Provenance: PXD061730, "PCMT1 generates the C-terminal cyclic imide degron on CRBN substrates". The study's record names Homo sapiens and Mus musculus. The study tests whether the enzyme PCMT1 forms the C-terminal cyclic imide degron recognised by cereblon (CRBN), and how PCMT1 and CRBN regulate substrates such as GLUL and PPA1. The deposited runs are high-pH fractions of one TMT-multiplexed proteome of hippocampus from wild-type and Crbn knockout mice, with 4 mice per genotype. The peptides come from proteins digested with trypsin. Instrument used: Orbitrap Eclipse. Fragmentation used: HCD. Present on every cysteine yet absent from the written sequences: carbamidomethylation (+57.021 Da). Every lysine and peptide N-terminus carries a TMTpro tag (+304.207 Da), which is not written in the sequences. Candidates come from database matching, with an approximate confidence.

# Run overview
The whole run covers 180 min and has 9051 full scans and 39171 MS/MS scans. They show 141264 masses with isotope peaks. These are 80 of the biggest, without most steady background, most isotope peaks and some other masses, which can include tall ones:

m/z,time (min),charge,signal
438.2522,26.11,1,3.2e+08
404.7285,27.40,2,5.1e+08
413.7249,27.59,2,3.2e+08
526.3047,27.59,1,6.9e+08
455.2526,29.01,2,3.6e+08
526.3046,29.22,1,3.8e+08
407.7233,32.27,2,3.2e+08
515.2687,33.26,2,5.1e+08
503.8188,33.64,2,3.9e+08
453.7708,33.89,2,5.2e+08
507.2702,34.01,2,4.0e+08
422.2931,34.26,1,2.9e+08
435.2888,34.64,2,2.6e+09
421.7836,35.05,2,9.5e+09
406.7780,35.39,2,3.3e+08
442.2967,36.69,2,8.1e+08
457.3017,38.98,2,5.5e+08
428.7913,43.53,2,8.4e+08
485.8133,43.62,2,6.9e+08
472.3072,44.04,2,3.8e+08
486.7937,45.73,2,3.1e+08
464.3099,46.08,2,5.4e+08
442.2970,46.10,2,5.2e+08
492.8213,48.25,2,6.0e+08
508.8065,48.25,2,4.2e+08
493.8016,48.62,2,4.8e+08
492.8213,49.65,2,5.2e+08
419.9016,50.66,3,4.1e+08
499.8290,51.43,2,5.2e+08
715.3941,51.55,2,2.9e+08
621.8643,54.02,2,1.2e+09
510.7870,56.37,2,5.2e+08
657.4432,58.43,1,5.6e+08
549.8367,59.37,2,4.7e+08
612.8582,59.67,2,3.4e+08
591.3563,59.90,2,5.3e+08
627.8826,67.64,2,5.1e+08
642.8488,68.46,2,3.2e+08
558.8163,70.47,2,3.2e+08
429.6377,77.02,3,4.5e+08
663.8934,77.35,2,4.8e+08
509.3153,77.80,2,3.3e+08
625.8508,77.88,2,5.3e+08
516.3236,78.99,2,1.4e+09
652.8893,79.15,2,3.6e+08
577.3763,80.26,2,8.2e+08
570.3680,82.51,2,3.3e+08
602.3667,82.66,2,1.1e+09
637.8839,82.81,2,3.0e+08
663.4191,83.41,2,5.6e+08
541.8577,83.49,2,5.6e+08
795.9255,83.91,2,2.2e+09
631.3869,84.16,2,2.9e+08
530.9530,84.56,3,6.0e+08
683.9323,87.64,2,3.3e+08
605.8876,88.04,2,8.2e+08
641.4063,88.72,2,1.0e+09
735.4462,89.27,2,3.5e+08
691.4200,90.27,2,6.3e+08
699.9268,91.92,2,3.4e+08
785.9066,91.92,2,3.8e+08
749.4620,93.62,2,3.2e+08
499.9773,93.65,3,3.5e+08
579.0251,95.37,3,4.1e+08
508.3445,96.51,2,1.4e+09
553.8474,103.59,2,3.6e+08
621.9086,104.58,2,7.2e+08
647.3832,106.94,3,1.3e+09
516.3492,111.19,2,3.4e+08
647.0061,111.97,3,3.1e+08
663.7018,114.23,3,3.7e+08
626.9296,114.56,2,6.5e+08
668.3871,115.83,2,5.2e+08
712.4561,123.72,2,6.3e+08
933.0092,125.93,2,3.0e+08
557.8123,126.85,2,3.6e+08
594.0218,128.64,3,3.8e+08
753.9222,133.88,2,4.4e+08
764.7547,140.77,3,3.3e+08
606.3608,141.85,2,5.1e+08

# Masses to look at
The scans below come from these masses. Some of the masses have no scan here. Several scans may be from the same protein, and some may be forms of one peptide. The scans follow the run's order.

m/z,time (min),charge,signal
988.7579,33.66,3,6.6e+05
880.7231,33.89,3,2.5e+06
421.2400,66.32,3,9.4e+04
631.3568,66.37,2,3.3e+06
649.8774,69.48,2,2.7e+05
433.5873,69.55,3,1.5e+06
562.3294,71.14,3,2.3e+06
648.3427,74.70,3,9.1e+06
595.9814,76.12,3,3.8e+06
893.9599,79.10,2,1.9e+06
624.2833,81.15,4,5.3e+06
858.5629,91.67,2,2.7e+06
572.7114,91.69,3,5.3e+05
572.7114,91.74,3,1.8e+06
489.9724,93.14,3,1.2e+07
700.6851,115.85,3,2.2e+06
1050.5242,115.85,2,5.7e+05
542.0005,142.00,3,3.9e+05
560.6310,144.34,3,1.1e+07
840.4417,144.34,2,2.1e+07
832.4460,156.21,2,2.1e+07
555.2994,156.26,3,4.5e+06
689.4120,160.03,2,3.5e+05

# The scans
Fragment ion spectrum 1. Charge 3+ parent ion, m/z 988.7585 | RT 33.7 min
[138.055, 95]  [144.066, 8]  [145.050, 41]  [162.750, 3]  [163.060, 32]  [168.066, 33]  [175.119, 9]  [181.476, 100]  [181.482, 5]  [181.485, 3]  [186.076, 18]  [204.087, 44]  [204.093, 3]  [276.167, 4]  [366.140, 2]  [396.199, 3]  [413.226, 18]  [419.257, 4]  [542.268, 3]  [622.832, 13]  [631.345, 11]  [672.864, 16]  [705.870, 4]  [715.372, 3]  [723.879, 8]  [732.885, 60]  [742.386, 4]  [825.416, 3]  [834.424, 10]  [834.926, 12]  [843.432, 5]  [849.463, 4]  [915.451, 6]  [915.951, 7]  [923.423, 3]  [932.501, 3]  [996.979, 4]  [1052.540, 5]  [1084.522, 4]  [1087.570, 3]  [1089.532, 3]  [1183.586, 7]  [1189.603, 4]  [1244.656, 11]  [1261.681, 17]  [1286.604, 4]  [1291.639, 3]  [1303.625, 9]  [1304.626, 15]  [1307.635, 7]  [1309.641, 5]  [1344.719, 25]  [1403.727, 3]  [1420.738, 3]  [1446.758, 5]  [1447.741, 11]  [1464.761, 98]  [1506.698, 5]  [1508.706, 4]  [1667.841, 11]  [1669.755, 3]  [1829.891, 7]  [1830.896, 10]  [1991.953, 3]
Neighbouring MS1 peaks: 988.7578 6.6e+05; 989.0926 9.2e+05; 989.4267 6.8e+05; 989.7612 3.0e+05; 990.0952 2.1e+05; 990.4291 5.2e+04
Candidate: N[Glycan:HexNAc2Hex8]TSLEHTR - 90%
Protein: Protein disulfide-isomerase TMX3 (Tmx3, Q8BXZ1)
Labelled peaks: oxonium HexNAc fragment 138.055 | oxonium HexNAc fragment 144.066 | oxonium HexNAc-2H2O 168.066 | y1 175.119 | oxonium HexNAc-H2O 186.076 | oxonium HexNAc 204.087 | y2 276.167 | oxonium HexHexNAc 366.140 | y3-NH3 396.199 | y3 413.226 | b1 419.257 | y4 542.268 | Y0++ 631.345 | Y1++ 732.885 | y6 742.386 | y7-H2O 825.416 | Y2++ 834.424 | Y2++ isotope 834.926 | y7 843.432 | b5 849.463 | Y3++ 915.451 | Y3++ isotope 915.951 | b7 1087.570 | Y0 1261.681 | Y1 1464.761 | Y2 1667.841 | Y3 1829.891 | Y3 isotope 1830.896 | Y4 1991.953

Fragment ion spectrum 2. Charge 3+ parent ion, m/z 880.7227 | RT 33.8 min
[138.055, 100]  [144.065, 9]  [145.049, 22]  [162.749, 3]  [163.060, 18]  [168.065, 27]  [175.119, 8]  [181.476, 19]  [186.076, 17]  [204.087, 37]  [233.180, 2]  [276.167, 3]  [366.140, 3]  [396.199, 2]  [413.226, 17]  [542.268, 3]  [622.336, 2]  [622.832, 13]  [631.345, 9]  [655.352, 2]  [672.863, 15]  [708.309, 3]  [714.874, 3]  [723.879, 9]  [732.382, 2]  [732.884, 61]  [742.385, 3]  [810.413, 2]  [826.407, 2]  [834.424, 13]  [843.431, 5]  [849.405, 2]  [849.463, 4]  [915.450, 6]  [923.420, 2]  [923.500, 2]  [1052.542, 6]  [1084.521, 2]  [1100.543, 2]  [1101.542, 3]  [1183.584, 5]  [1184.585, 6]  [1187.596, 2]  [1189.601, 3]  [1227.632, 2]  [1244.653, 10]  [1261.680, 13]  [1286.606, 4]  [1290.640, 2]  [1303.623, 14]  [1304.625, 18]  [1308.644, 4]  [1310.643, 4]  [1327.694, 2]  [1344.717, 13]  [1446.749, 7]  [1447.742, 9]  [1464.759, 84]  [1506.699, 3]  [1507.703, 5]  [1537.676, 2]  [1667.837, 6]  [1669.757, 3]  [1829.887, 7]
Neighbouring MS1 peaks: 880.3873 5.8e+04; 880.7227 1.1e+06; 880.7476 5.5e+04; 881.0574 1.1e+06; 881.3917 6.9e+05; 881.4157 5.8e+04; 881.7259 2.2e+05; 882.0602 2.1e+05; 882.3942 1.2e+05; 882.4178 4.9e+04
Candidate: N[Glycan:HexNAc2Hex6]TSLEHTR - 90%
Protein: Protein disulfide-isomerase TMX3 (Tmx3, Q8BXZ1)
Labelled peaks: oxonium HexNAc fragment 138.055 | oxonium HexNAc fragment 144.065 | oxonium HexNAc-2H2O 168.065 | y1 175.119 | oxonium HexNAc-H2O 186.076 | oxonium HexNAc 204.087 | y2 276.167 | oxonium HexHexNAc 366.140 | y3-NH3 396.199 | y3 413.226 | y4 542.268 | Y0++ 631.345 | y5 655.352 | Y1++ 732.884 | y6 742.385 | y7-NH3 826.407 | Y2++ 834.424 | y7 843.431 | b5 849.463 | Y3++ 915.450 | Y0 1261.680 | Y1 1464.759 | Y2 1667.837 | Y3 1829.887

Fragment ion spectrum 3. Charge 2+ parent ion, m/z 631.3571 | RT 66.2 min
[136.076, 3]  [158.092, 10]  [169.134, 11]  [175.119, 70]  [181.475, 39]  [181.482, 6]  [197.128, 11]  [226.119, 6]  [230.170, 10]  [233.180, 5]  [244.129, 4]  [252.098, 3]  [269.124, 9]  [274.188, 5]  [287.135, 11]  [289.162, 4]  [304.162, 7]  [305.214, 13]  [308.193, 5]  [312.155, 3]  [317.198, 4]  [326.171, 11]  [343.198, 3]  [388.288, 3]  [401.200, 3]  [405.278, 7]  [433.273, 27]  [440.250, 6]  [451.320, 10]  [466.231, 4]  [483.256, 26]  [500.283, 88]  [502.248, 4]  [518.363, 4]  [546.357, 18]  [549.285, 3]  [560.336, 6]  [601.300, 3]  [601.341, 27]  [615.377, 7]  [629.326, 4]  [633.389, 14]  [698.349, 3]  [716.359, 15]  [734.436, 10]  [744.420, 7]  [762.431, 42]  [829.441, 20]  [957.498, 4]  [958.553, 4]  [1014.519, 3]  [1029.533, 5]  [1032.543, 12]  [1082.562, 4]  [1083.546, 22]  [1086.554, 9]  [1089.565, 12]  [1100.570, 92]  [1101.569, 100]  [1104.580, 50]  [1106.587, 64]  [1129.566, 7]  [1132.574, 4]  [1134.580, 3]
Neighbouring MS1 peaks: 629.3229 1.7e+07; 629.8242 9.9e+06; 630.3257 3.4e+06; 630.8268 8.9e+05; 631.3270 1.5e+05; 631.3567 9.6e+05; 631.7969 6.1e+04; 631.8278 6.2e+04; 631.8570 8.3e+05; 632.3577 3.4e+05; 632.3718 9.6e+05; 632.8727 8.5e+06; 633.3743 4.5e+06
Candidate: QLSEPVER - 99%
Protein: La-related protein 4B (Larp4b, Q6A0A2)
Labelled peaks: y1-NH3 158.092 | y1 175.119 | y2-NH3 287.135 | y2 304.162 | cleaved tag 305.214 | internal-EPV 326.171 | a1 405.278 | b1 433.273 | y4-NH3 483.256 | y4 500.283 | a2 518.363 | b2 546.357 | b3-H2O 615.377 | y5 629.326 | b3 633.389 | y6-H2O 698.349 | y6 716.359 | a4 734.436 | b4-H2O 744.420 | b4 762.431 | y7 829.441 | b6 958.553

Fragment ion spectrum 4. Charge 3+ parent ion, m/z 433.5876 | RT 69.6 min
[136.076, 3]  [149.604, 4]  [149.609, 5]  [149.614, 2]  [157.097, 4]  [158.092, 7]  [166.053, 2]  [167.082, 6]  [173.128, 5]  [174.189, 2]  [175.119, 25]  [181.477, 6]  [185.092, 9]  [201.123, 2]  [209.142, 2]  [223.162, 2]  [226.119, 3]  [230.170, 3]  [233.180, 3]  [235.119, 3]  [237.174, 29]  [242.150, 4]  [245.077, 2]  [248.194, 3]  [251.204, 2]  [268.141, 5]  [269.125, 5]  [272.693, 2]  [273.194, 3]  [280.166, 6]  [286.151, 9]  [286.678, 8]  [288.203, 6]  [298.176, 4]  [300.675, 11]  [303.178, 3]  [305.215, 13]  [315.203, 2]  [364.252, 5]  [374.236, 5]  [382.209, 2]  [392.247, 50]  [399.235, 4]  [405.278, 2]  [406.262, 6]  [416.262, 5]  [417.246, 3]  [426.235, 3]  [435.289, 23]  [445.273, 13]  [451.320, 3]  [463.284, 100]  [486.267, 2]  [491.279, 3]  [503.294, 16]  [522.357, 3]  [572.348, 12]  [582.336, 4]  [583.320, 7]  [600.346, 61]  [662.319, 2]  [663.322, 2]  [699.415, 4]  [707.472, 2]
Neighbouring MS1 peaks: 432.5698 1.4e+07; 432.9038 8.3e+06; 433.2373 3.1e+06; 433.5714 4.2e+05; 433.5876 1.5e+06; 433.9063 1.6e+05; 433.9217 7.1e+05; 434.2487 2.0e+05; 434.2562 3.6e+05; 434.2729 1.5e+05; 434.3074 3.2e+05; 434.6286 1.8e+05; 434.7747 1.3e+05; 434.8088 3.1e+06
Candidate: SAHVPSLQR - 99%
Protein: Acetyl-coenzyme A synthetase, cytoplasmic (Acss2, Q9QXG4)
Labelled peaks: internal-PS-CO 157.097 | y1-NH3 158.092 | internal-PS-H2O 167.082 | internal-SL-CO 173.128 | y1 175.119 | internal-PS 185.092 | internal-SL 201.123 | internal-LQ 242.150 | internal-PSL-H2O 280.166 | y2-NH3 286.151 | internal-PSL 298.176 | b3++ 300.675 | y2 303.178 | cleaved tag 305.215 | a1 364.252 | b1 392.247 | y3-NH3 399.235 | y3 416.262 | internal-PSLQ 426.235 | a2 435.289 | b2-H2O 445.273 | b2 463.284 | y4-NH3 486.267 | y4 503.294 | a3 572.348 | b3-H2O 582.336 | y5-NH3 583.320 | b3 600.346 | b4 699.415

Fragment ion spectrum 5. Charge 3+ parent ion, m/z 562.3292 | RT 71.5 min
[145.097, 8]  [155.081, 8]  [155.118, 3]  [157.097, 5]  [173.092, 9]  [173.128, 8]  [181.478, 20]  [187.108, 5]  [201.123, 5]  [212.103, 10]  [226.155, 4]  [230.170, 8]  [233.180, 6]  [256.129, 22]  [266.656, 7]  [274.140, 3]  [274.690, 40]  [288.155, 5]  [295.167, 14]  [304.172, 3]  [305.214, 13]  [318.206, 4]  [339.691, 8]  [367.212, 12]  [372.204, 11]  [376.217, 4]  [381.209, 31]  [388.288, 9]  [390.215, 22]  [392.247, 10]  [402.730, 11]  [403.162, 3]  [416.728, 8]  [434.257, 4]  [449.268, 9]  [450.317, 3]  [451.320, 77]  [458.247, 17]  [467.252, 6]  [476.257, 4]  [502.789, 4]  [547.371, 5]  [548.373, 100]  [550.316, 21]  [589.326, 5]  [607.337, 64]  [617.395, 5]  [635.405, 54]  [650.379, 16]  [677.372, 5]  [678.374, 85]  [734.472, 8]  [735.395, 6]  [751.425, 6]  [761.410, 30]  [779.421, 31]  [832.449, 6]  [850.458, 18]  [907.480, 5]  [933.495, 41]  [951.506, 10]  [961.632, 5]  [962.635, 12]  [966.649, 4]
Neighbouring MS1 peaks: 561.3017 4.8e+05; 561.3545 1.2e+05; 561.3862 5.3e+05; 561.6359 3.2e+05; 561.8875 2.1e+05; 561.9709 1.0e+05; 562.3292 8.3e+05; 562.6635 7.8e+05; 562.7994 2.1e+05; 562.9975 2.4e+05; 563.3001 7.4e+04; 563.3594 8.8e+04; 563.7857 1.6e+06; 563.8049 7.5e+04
Candidate: SGTGATATVSPK - 99%
Protein: Actin-histidine N-methyltransferase (Setd3, Q91WC0)
Labelled peaks: internal-AT-CO 145.097 | internal-AT-H2O 155.081 | internal-AT 173.092 | internal-TV-CO 173.128 | internal-VS 187.108 | internal-TV 201.123 | internal-TAT-H2O 256.129 | internal-TAT 274.140 | y2++ 274.690 | internal-TVS 288.155 | cleaved tag 305.214 | y3++ 318.206 | b1 392.247 | b2 449.268 | y1 451.320 | y2 548.373 | b3 550.316 | b4-H2O 589.326 | b4 607.337 | y3-H2O 617.395 | y3 635.405 | a5 650.379 | b5 678.374 | y4 734.472 | a6 751.425 | b6-H2O 761.410 | b6 779.421 | b7-H2O 832.449 | b7 850.458 | b8-H2O 933.495 | b8 951.506

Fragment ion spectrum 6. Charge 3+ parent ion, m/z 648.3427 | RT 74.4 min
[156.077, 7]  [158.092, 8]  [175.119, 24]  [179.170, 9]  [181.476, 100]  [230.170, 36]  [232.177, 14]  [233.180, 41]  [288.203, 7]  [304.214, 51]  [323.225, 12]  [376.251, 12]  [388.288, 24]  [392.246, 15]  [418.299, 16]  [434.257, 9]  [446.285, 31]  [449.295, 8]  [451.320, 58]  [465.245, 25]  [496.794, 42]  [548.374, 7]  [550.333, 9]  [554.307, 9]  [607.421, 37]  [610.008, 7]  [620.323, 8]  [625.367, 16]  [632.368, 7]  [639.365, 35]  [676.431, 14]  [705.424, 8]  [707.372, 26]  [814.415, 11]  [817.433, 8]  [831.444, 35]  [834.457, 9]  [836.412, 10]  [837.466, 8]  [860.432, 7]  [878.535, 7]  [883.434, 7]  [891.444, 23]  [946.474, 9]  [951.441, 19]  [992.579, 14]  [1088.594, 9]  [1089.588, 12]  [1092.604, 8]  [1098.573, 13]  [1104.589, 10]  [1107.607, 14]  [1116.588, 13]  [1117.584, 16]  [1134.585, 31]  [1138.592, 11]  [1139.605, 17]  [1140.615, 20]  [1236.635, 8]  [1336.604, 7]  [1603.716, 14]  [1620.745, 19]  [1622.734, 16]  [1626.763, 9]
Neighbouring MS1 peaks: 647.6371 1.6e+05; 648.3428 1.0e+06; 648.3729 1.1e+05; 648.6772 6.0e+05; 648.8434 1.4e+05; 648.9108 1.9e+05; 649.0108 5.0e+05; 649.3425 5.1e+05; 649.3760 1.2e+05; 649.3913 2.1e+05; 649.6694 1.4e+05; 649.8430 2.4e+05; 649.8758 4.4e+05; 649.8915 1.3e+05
Candidate: CLEEN[Deamidated]NGVDKR - 80%; alternatively CIEEN[Deamidated]NGVDKR - 15%
Protein: Excitatory amino acid transporter 1 (Slc1a3, P56564) (or a close relative)
Labelled peaks, taking the likeliest candidate: y1-NH3 158.092 | y1 175.119 | y2++ 304.214 | b1 465.245 | y6++ 496.794 | a2 550.333 | y7++ 554.307 | y2 607.421 | y3-NH3 705.424 | b3 707.372 | b4 836.412 | y5 878.535 | b5 951.441 | y6 992.579 | y7-H2O 1089.588 | y7 1107.607 | b9 1336.604

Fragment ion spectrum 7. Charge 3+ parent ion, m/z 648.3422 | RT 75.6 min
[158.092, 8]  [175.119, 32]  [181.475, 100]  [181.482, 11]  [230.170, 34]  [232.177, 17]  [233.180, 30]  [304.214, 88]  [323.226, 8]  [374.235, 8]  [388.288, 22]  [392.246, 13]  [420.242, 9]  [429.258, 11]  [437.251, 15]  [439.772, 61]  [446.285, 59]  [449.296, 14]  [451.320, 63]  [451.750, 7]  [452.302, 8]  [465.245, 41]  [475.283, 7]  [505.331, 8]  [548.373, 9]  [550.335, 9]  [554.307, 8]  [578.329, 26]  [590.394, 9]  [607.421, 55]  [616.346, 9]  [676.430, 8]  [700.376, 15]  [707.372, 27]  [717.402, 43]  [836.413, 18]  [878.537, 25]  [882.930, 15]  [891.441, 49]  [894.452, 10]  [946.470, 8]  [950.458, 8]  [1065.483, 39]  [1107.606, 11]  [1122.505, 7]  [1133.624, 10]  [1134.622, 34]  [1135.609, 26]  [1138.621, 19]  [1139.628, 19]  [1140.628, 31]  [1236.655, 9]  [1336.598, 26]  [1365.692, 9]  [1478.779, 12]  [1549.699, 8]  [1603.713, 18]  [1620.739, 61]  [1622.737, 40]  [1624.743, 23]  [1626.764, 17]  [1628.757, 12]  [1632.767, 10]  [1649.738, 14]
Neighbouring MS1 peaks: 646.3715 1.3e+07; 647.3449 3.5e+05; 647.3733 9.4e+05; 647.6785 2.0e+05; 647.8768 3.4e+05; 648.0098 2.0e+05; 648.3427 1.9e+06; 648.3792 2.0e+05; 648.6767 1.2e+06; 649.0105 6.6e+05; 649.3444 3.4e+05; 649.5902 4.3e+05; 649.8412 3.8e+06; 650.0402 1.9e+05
Candidate: CLEENN[Deamidated]GVDKR - 80%; alternatively CIEENN[Deamidated]GVDKR - 15%
Protein: Excitatory amino acid transporter 1 (Slc1a3, P56564) (or a close relative)
Labelled peaks, taking the likeliest candidate: y1-NH3 158.092 | y1 175.119 | y2++ 304.214 | a1 437.251 | y5++ 439.772 | b1 465.245 | a2 550.335 | y7++ 554.307 | b2 578.329 | y2-NH3 590.394 | y2 607.421 | b3 707.372 | b4 836.413 | y5 878.537 | b5 950.458 | b6 1065.483 | y7 1107.606 | b7 1122.505 | y8 1236.655 | b9 1336.598 | y9 1365.692 | y10 1478.779

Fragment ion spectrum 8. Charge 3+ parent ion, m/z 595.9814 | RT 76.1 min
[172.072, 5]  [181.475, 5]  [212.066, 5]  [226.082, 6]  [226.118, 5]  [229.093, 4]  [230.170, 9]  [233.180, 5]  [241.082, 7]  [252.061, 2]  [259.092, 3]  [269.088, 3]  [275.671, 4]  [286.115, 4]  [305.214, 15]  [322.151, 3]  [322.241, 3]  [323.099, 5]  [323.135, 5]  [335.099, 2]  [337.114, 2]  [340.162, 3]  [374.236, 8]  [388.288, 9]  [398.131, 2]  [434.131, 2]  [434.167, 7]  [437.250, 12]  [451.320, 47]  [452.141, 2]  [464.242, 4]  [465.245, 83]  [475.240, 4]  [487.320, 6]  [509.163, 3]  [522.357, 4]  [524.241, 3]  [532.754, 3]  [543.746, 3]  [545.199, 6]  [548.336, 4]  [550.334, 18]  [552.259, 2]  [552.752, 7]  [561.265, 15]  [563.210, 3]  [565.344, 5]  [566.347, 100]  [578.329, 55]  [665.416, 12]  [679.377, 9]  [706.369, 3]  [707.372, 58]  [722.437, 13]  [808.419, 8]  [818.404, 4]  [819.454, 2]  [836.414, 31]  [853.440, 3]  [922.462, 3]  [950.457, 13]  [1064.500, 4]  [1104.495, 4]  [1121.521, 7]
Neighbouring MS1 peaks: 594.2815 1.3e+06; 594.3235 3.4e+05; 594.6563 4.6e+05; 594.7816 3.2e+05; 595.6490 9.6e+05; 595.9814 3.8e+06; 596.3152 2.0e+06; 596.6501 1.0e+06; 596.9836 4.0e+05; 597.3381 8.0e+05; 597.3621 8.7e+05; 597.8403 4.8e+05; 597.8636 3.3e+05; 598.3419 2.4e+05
Candidate: CLEENNGVDK - 75%; alternatively CIEENNGVDK - 25%
Protein: Excitatory amino acid transporter 1 (Slc1a3, P56564) (or a close relative)
Labelled peaks, taking the likeliest candidate: internal-NG 172.072 | internal-NN 229.093 | internal-EE-H2O 241.082 | internal-EE 259.092 | internal-NNG 286.115 | cleaved tag 305.214 | a1 437.250 | y1 451.320 | b1 465.245 | y2-H2O 548.336 | a2 550.334 | y2 566.347 | b2 578.329 | y3 665.416 | a3 679.377 | b3 707.372 | y4 722.437 | a4 808.419 | b4-H2O 818.404 | y5-NH3 819.454 | b4 836.414 | a5 922.462 | b5 950.457 | b6 1064.500 | b7-NH3 1104.495 | b7 1121.521

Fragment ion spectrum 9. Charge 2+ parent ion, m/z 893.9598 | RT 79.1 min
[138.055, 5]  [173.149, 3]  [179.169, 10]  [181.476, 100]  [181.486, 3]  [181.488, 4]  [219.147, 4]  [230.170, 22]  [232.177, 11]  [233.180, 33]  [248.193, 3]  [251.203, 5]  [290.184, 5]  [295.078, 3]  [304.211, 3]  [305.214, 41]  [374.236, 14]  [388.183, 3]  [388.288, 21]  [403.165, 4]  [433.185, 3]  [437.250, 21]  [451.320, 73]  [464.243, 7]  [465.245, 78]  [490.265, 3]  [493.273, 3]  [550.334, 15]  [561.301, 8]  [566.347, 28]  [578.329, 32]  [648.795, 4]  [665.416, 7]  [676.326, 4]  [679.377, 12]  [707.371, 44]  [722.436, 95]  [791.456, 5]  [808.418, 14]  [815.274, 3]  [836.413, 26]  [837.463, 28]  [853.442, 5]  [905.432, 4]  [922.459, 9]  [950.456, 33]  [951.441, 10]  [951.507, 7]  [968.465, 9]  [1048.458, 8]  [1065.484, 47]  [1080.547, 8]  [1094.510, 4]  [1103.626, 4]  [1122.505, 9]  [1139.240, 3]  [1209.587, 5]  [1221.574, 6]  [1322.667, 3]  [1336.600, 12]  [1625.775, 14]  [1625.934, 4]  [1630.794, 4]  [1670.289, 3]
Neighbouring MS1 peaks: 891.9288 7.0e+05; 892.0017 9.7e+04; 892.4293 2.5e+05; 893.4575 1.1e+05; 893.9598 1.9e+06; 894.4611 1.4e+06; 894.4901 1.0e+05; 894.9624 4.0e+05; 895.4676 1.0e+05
Candidate: CLEENN[Deamidated]GVDK - 80%; alternatively CIEENN[Deamidated]GVDK - 15%
Protein: Excitatory amino acid transporter 1 (Slc1a3, P56564) (or a close relative)
Labelled peaks, taking the likeliest candidate: cleaved tag 305.214 | a1 437.250 | y1 451.320 | b1 465.245 | a2 550.334 | y2 566.347 | b2 578.329 | y3 665.416 | a3 679.377 | b3 707.371 | y4 722.436 | a4 808.418 | b4 836.413 | y5 837.463 | a5 922.459 | b5 950.456 | y6 951.507 | b6-NH3 1048.458 | b6 1065.484 | y7 1080.547 | a7 1094.510 | b7 1122.505 | y8 1209.587 | b8 1221.574 | y9 1322.667 | b9 1336.600

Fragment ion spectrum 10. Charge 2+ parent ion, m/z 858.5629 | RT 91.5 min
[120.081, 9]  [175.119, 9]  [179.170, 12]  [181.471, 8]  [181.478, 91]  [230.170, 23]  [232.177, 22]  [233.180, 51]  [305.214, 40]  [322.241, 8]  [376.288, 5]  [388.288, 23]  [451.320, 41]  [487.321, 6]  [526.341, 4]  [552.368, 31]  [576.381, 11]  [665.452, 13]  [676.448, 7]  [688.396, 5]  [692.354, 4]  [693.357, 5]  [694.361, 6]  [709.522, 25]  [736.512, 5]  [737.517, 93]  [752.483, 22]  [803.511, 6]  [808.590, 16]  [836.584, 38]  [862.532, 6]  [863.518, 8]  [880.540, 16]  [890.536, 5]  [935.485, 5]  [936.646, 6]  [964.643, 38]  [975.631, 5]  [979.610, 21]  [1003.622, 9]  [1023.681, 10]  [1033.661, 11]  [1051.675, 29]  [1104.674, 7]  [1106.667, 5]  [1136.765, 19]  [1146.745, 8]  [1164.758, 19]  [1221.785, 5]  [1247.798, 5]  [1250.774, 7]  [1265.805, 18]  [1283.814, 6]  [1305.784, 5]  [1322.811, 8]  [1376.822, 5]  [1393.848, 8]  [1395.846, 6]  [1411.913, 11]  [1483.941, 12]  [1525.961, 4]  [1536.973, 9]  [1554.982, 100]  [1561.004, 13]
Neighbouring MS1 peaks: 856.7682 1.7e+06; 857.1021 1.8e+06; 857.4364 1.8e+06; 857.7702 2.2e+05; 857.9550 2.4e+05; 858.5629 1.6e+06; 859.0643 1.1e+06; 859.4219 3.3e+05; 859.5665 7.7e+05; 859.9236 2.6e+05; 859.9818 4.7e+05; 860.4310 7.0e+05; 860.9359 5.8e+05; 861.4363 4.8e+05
Candidate: KVQSLTK - 99%
Protein: Excitatory amino acid transporter 1 (Slc1a3, P56564)
Labelled peaks: cleaved tag 305.214 | y1 451.320 | b4++ 526.341 | y2 552.368 | y3 665.452 | a1 709.522 | b1 737.517 | y4 752.483 | a2 808.590 | b2 836.584 | y5-H2O 862.532 | y5-NH3 863.518 | y5 880.540 | a3 936.646 | b3 964.643 | y6 979.610 | a4 1023.681 | b4-H2O 1033.661 | b4 1051.675 | a5 1136.765 | b5-H2O 1146.745 | b5 1164.758 | b6-H2O 1247.798 | b6 1265.805

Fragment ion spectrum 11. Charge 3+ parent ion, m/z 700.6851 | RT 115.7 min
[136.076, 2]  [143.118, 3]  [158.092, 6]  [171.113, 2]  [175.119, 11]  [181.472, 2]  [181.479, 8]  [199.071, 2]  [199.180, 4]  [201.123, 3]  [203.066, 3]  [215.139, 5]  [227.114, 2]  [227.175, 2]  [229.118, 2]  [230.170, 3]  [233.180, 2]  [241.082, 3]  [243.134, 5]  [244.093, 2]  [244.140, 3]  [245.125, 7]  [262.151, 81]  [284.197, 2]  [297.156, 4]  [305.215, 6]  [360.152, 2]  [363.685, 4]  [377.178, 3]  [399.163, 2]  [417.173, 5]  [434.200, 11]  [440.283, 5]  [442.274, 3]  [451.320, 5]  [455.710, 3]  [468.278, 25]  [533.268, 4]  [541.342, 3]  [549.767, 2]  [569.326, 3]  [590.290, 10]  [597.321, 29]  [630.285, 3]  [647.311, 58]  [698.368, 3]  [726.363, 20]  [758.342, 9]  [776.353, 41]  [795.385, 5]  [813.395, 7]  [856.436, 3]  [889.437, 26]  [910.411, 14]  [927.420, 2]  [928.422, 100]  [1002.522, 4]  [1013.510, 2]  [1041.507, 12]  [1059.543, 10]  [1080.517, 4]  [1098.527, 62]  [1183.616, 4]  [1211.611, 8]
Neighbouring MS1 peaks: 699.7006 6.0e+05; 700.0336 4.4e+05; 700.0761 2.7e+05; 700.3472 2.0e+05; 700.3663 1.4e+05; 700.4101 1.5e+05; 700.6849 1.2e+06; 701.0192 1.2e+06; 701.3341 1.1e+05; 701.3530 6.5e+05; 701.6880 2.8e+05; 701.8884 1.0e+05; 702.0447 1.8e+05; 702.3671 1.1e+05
Candidate: YEESDLGLLEGGVGDSR - 99%
Protein: Actin-histidine N-methyltransferase (Setd3, Q91WC0)
Labelled peaks: Imm-Y 136.076 | internal-LG-CO 143.118 | y1-NH3 158.092 | internal-LG 171.113 | y1 175.119 | internal-LL-CO 199.180 | internal-DL-CO 201.123 | internal-SD 203.066 | internal-LE-CO 215.139 | internal-LL 227.175 | internal-DL 229.118 | internal-LE 243.134 | internal-EGG 244.093 | y2-H2O 244.140 | y2-NH3 245.125 | y2 262.151 | internal-LGL 284.197 | cleaved tag 305.215 | y3-NH3 360.152 | y3 377.178 | y4-NH3 417.173 | y4 434.200 | a1 440.283 | b1 468.278 | y5 533.268 | a2 569.326 | y6 590.290 | b2 597.321 | y7-NH3 630.285 | y7 647.311 | a3 698.368 | b3 726.363 | y8-H2O 758.342 | y8 776.353 | b4-H2O 795.385 | b4 813.395 | y9 889.437 | b5-H2O 910.411 | b5 928.422 | y10 1002.522 | a6 1013.510 | b6 1041.507 | y11 1059.543 | b7-H2O 1080.517 | b7 1098.527 | a8 1183.616 | b8 1211.611

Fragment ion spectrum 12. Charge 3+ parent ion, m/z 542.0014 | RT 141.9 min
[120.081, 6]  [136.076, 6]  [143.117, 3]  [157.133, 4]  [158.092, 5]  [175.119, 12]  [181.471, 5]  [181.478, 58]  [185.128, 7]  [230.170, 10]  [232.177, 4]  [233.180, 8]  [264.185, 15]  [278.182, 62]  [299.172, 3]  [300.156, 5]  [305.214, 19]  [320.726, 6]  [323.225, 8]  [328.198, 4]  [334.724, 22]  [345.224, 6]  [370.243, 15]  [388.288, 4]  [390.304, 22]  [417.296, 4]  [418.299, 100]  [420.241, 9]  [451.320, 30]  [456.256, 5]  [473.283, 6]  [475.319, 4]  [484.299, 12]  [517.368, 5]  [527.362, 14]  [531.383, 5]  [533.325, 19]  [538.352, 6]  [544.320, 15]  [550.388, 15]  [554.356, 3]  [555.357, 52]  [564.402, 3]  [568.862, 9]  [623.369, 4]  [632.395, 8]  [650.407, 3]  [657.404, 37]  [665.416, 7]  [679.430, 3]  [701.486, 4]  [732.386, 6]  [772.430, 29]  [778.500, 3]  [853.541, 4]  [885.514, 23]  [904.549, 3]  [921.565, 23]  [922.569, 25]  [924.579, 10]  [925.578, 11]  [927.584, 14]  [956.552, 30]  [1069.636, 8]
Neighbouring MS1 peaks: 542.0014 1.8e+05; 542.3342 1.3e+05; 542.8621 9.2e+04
Candidate: LHLALDIAQGLR - 99%
Protein: Dual specificity testis-specific protein kinase 1 (Tesk1, O70146)
Labelled peaks: internal-LA-CO 157.133 | y1-NH3 158.092 | y1 175.119 | internal-LA 185.128 | b2++ 278.182 | internal-QGL 299.172 | internal-ALD 300.156 | cleaved tag 305.214 | y3-NH3 328.198 | b3++ 334.724 | y3 345.224 | b4++ 370.243 | a1 390.304 | b1 418.299 | y4-NH3 456.256 | y4 473.283 | b6++ 484.299 | a2 527.362 | y5 544.320 | b2 555.357 | y6 657.404 | y7 772.430 | y8 885.514 | y9 956.552 | y10 1069.636

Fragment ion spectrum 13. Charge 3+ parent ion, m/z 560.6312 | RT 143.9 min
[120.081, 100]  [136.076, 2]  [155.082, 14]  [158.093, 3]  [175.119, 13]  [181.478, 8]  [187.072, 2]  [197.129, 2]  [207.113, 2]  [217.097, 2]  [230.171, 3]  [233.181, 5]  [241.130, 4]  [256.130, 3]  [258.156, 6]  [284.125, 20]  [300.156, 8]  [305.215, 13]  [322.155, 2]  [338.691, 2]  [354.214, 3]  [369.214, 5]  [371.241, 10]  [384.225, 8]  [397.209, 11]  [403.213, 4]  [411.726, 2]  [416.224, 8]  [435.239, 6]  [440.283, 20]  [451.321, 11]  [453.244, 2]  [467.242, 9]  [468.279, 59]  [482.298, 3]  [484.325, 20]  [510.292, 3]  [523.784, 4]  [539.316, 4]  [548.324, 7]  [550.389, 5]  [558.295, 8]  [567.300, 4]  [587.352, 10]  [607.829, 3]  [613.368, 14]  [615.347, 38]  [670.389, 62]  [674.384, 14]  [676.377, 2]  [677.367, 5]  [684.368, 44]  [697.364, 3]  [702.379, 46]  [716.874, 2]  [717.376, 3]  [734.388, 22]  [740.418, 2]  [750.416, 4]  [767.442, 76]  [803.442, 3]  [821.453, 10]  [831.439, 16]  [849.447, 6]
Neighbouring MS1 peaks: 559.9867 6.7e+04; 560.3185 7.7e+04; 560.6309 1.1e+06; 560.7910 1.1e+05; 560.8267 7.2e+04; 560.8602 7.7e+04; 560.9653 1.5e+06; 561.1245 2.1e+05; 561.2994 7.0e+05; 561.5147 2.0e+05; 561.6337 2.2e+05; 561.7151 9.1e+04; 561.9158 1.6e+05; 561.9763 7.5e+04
Candidate: YFSFPGELLM[Oxidation]R - 99%
Protein: Excitatory amino acid transporter 1 (Slc1a3, P56564) (or a close relative)
Labelled peaks: Imm-F 120.081 | Imm-Y 136.076 | internal-PG 155.082 | y1-NH3 158.093 | y1 175.119 | internal-GE 187.072 | y2-CH4SO 258.156 | internal-PGE 284.125 | internal-GEL 300.156 | cleaved tag 305.215 | y2 322.155 | y3-CH4SO 371.241 | y7-CH4SO++ 384.225 | internal-PGEL 397.209 | y7++ 416.224 | y3 435.239 | a1 440.283 | b1 468.279 | y4-CH4SO 484.325 | internal-PGELL 510.292 | y4 548.324 | a2 587.352 | y5-CH4SO 613.368 | b2 615.347 | y6-CH4SO 670.389 | a3 674.384 | y5 677.367 | b3-H2O 684.368 | b3 702.379 | y6 734.388 | y7-CH4SO 767.442 | a4 821.453 | y7 831.439 | b4 849.447

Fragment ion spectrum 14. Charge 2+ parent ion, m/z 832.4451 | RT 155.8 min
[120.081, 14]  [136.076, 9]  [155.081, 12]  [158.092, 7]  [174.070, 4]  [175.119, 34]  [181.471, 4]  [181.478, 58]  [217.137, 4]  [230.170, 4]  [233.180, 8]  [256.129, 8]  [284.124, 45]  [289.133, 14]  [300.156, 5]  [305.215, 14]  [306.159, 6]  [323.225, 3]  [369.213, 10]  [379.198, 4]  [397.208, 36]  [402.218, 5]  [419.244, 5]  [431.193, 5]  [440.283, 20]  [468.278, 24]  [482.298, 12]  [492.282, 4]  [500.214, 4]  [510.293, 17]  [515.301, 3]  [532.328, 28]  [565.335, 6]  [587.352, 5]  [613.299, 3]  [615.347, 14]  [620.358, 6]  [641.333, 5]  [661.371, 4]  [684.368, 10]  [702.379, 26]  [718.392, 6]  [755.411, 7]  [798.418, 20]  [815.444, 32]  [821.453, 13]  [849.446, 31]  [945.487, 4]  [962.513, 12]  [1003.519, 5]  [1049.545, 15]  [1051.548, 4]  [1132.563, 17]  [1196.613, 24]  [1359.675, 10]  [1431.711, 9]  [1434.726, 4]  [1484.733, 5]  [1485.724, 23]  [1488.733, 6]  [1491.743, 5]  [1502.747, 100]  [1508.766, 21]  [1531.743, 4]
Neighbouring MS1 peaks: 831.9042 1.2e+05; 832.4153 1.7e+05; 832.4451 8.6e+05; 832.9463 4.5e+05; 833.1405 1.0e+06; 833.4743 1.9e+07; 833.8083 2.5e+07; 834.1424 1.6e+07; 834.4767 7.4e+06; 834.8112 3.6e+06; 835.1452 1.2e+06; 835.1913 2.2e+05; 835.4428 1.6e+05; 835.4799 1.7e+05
Against scan 13, this peptide measures about 16.00 Da lighter. The peaks in common include that scan's b1, b2, b3, b4 and y1. Moved by the same mass: scan 13's y2 to 306.159, y3 to 419.244, y4 to 532.328, y5 to 661.371, y6 to 718.392.
Candidate: YFSFPGELLMR - 99%
Protein: Excitatory amino acid transporter 1 (Slc1a3, P56564) (or a close relative)
Labelled peaks: Imm-F 120.081 | Imm-Y 136.076 | internal-PG 155.081 | y1-NH3 158.092 | y1 175.119 | internal-PGE 284.124 | y2-NH3 289.133 | internal-GEL 300.156 | cleaved tag 305.215 | y2 306.159 | internal-PGEL 397.208 | y3-NH3 402.218 | y3 419.244 | internal-FPGE 431.193 | a1 440.283 | b1 468.278 | internal-PGELL 510.293 | y4-NH3 515.301 | y4 532.328 | a2 587.352 | b2 615.347 | internal-PGELLM 641.333 | y5 661.371 | b3-H2O 684.368 | b3 702.379 | y6 718.392 | y7-NH3 798.418 | y7 815.444 | a4 821.453 | b4 849.446 | y8-NH3 945.487 | y8 962.513 | b6 1003.519 | y9 1049.545 | b7 1132.563 | y10 1196.613

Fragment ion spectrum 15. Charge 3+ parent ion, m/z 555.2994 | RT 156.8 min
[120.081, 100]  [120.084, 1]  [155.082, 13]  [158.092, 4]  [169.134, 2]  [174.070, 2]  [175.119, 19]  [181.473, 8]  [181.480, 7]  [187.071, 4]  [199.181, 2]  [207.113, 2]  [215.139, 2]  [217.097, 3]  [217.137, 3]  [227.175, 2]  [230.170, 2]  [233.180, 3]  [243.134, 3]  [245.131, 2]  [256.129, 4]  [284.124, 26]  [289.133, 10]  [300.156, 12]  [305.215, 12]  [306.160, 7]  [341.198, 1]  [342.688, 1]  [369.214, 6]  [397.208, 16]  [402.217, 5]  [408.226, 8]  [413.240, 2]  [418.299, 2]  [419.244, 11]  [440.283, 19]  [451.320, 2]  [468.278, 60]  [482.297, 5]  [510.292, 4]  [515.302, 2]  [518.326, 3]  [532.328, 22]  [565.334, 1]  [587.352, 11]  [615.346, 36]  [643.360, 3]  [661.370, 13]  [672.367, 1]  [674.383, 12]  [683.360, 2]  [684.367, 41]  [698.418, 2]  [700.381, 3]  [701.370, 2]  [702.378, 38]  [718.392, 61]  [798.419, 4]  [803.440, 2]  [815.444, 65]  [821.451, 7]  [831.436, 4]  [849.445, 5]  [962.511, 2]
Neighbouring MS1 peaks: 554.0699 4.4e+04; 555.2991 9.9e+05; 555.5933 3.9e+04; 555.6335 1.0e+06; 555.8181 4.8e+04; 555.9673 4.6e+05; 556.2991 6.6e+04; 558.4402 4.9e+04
Same neutral mass as scan 14, in a different charge state. Recurring here: that scan's y1, y2, y3, y4, y5, y6, y7 and y8.
Candidate: YFSFPGELLMR - 99%
Protein: Excitatory amino acid transporter 1 (Slc1a3, P56564) (or a close relative)
Labelled peaks: Imm-F 120.081 | internal-PG 155.082 | y1-NH3 158.092 | y1 175.119 | internal-GE 187.071 | internal-LL-CO 199.181 | internal-EL-CO 215.139 | internal-LM-CO 217.137 | internal-LL 227.175 | internal-EL 243.134 | internal-LM 245.131 | internal-PGE 284.124 | y2-NH3 289.133 | internal-GEL 300.156 | cleaved tag 305.215 | y2 306.160 | internal-PGEL 397.208 | y3-NH3 402.217 | y7++ 408.226 | internal-GELL 413.240 | y3 419.244 | a1 440.283 | b1 468.278 | internal-PGELL 510.292 | y4-NH3 515.302 | y4 532.328 | a2 587.352 | b2 615.346 | y5-H2O 643.360 | y5 661.370 | a3 674.383 | b3-H2O 684.367 | y6-H2O 700.381 | y6-NH3 701.370 | b3 702.378 | y6 718.392 | y7-NH3 798.419 | y7 815.444 | a4 821.451 | b4-H2O 831.436 | b4 849.445 | y8 962.511

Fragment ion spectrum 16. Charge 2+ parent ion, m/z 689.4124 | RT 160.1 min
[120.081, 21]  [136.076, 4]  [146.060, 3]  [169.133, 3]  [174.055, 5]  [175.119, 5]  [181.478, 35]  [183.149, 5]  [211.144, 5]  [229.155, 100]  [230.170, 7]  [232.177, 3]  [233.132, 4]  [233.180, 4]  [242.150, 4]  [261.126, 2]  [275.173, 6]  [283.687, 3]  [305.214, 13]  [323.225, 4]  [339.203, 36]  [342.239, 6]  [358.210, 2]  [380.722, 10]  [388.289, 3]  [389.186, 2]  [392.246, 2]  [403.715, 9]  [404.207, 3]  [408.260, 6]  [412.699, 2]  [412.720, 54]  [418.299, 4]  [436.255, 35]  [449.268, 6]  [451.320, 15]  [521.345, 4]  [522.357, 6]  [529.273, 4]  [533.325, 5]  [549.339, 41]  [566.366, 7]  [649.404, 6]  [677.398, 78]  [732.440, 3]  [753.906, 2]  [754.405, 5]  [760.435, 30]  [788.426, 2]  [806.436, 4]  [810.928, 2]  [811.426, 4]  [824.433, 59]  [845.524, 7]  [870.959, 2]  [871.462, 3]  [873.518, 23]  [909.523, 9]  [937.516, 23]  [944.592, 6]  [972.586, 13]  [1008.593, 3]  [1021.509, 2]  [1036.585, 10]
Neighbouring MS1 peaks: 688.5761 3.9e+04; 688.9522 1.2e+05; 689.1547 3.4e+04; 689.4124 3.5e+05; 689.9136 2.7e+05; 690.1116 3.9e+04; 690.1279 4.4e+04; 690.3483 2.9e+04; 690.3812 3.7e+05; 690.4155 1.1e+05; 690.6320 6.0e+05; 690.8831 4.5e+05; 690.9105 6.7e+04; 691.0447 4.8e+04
Candidate: MLQM[Oxidation]LVLPL - 99%
Protein: Excitatory amino acid transporter 1 (Slc1a3, P56564) (or a close relative)
Labelled peaks: y2-H2O 211.144 | y2 229.155 | internal-M[Oxidation]L-CO 233.132 | internal-LQ 242.150 | internal-M[Oxidation]L 261.126 | cleaved tag 305.214 | y3 342.239 | internal-LQM[Oxidation] 389.186 | a1 408.260 | b1 436.255 | a2 521.345 | b2 549.339 | a3 649.404 | b3 677.398 | b4-CH4SO 760.435 | b4 824.433 | b5-CH4SO 873.518 | a5 909.523 | b5 937.516 | b6-CH4SO 972.586 | a6 1008.593 | b6 1036.585

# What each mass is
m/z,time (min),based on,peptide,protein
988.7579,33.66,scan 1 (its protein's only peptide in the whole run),N[Glycan:HexNAc2Hex8]TSLEHTR,Tmx3 (rests on one peptide)
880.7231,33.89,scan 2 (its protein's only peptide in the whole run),N[Glycan:HexNAc2Hex6]TSLEHTR,Tmx3 (rests on one peptide)
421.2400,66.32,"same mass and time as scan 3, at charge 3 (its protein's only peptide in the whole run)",QLSEPVER,Larp4b (rests on one peptide)
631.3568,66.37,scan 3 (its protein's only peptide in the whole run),QLSEPVER,Larp4b (rests on one peptide)
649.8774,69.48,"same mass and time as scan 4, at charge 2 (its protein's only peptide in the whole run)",SAHVPSLQR,Acss2 (rests on one peptide)
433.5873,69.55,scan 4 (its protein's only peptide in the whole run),SAHVPSLQR,Acss2 (rests on one peptide)
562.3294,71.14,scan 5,SGTGATATVSPK,Setd3
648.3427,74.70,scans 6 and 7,CLEENN[Deamidated]GVDKR (I or L uncertain),Slc1a3 (or a close relative)
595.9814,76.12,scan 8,CLEENNGVDK (I or L uncertain),Slc1a3 (or a close relative)
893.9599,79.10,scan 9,CLEENN[Deamidated]GVDK (I or L uncertain),Slc1a3 (or a close relative)
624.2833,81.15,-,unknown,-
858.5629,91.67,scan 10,KVQSLTK,Slc1a3
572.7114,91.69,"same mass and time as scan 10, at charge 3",KVQSLTK,Slc1a3
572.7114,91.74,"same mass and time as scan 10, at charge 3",KVQSLTK,Slc1a3
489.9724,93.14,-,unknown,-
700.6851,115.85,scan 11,YEESDLGLLEGGVGDSR,Setd3
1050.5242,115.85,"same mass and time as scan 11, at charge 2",YEESDLGLLEGGVGDSR,Setd3
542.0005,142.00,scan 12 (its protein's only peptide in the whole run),LHLALDIAQGLR,Tesk1 (rests on one peptide)
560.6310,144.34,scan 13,YFSFPGELLM[Oxidation]R,Slc1a3 (or a close relative)
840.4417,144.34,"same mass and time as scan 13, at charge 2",YFSFPGELLM[Oxidation]R,Slc1a3 (or a close relative)
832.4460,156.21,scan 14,YFSFPGELLMR,Slc1a3 (or a close relative)
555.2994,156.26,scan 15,YFSFPGELLMR,Slc1a3 (or a close relative)
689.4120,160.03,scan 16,MLQM[Oxidation]LVLPL,Slc1a3 (or a close relative)

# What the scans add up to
- Scans 5 and 11: 2 peptides of Actin-histidine N-methyltransferase (Setd3, Q91WC0). These scans cover residues 12-23 and 502-518 of its 594 residues.
- Scans 6, 7, 8, 9, 10, 13, 14, 15 and 16: 5 peptides of Excitatory amino acid transporter 1 (Slc1a3, P56564). These scans cover residues 32-38, 80-99 and 375-385 of its 543 residues. 4 of the peptides could also come from a close relative.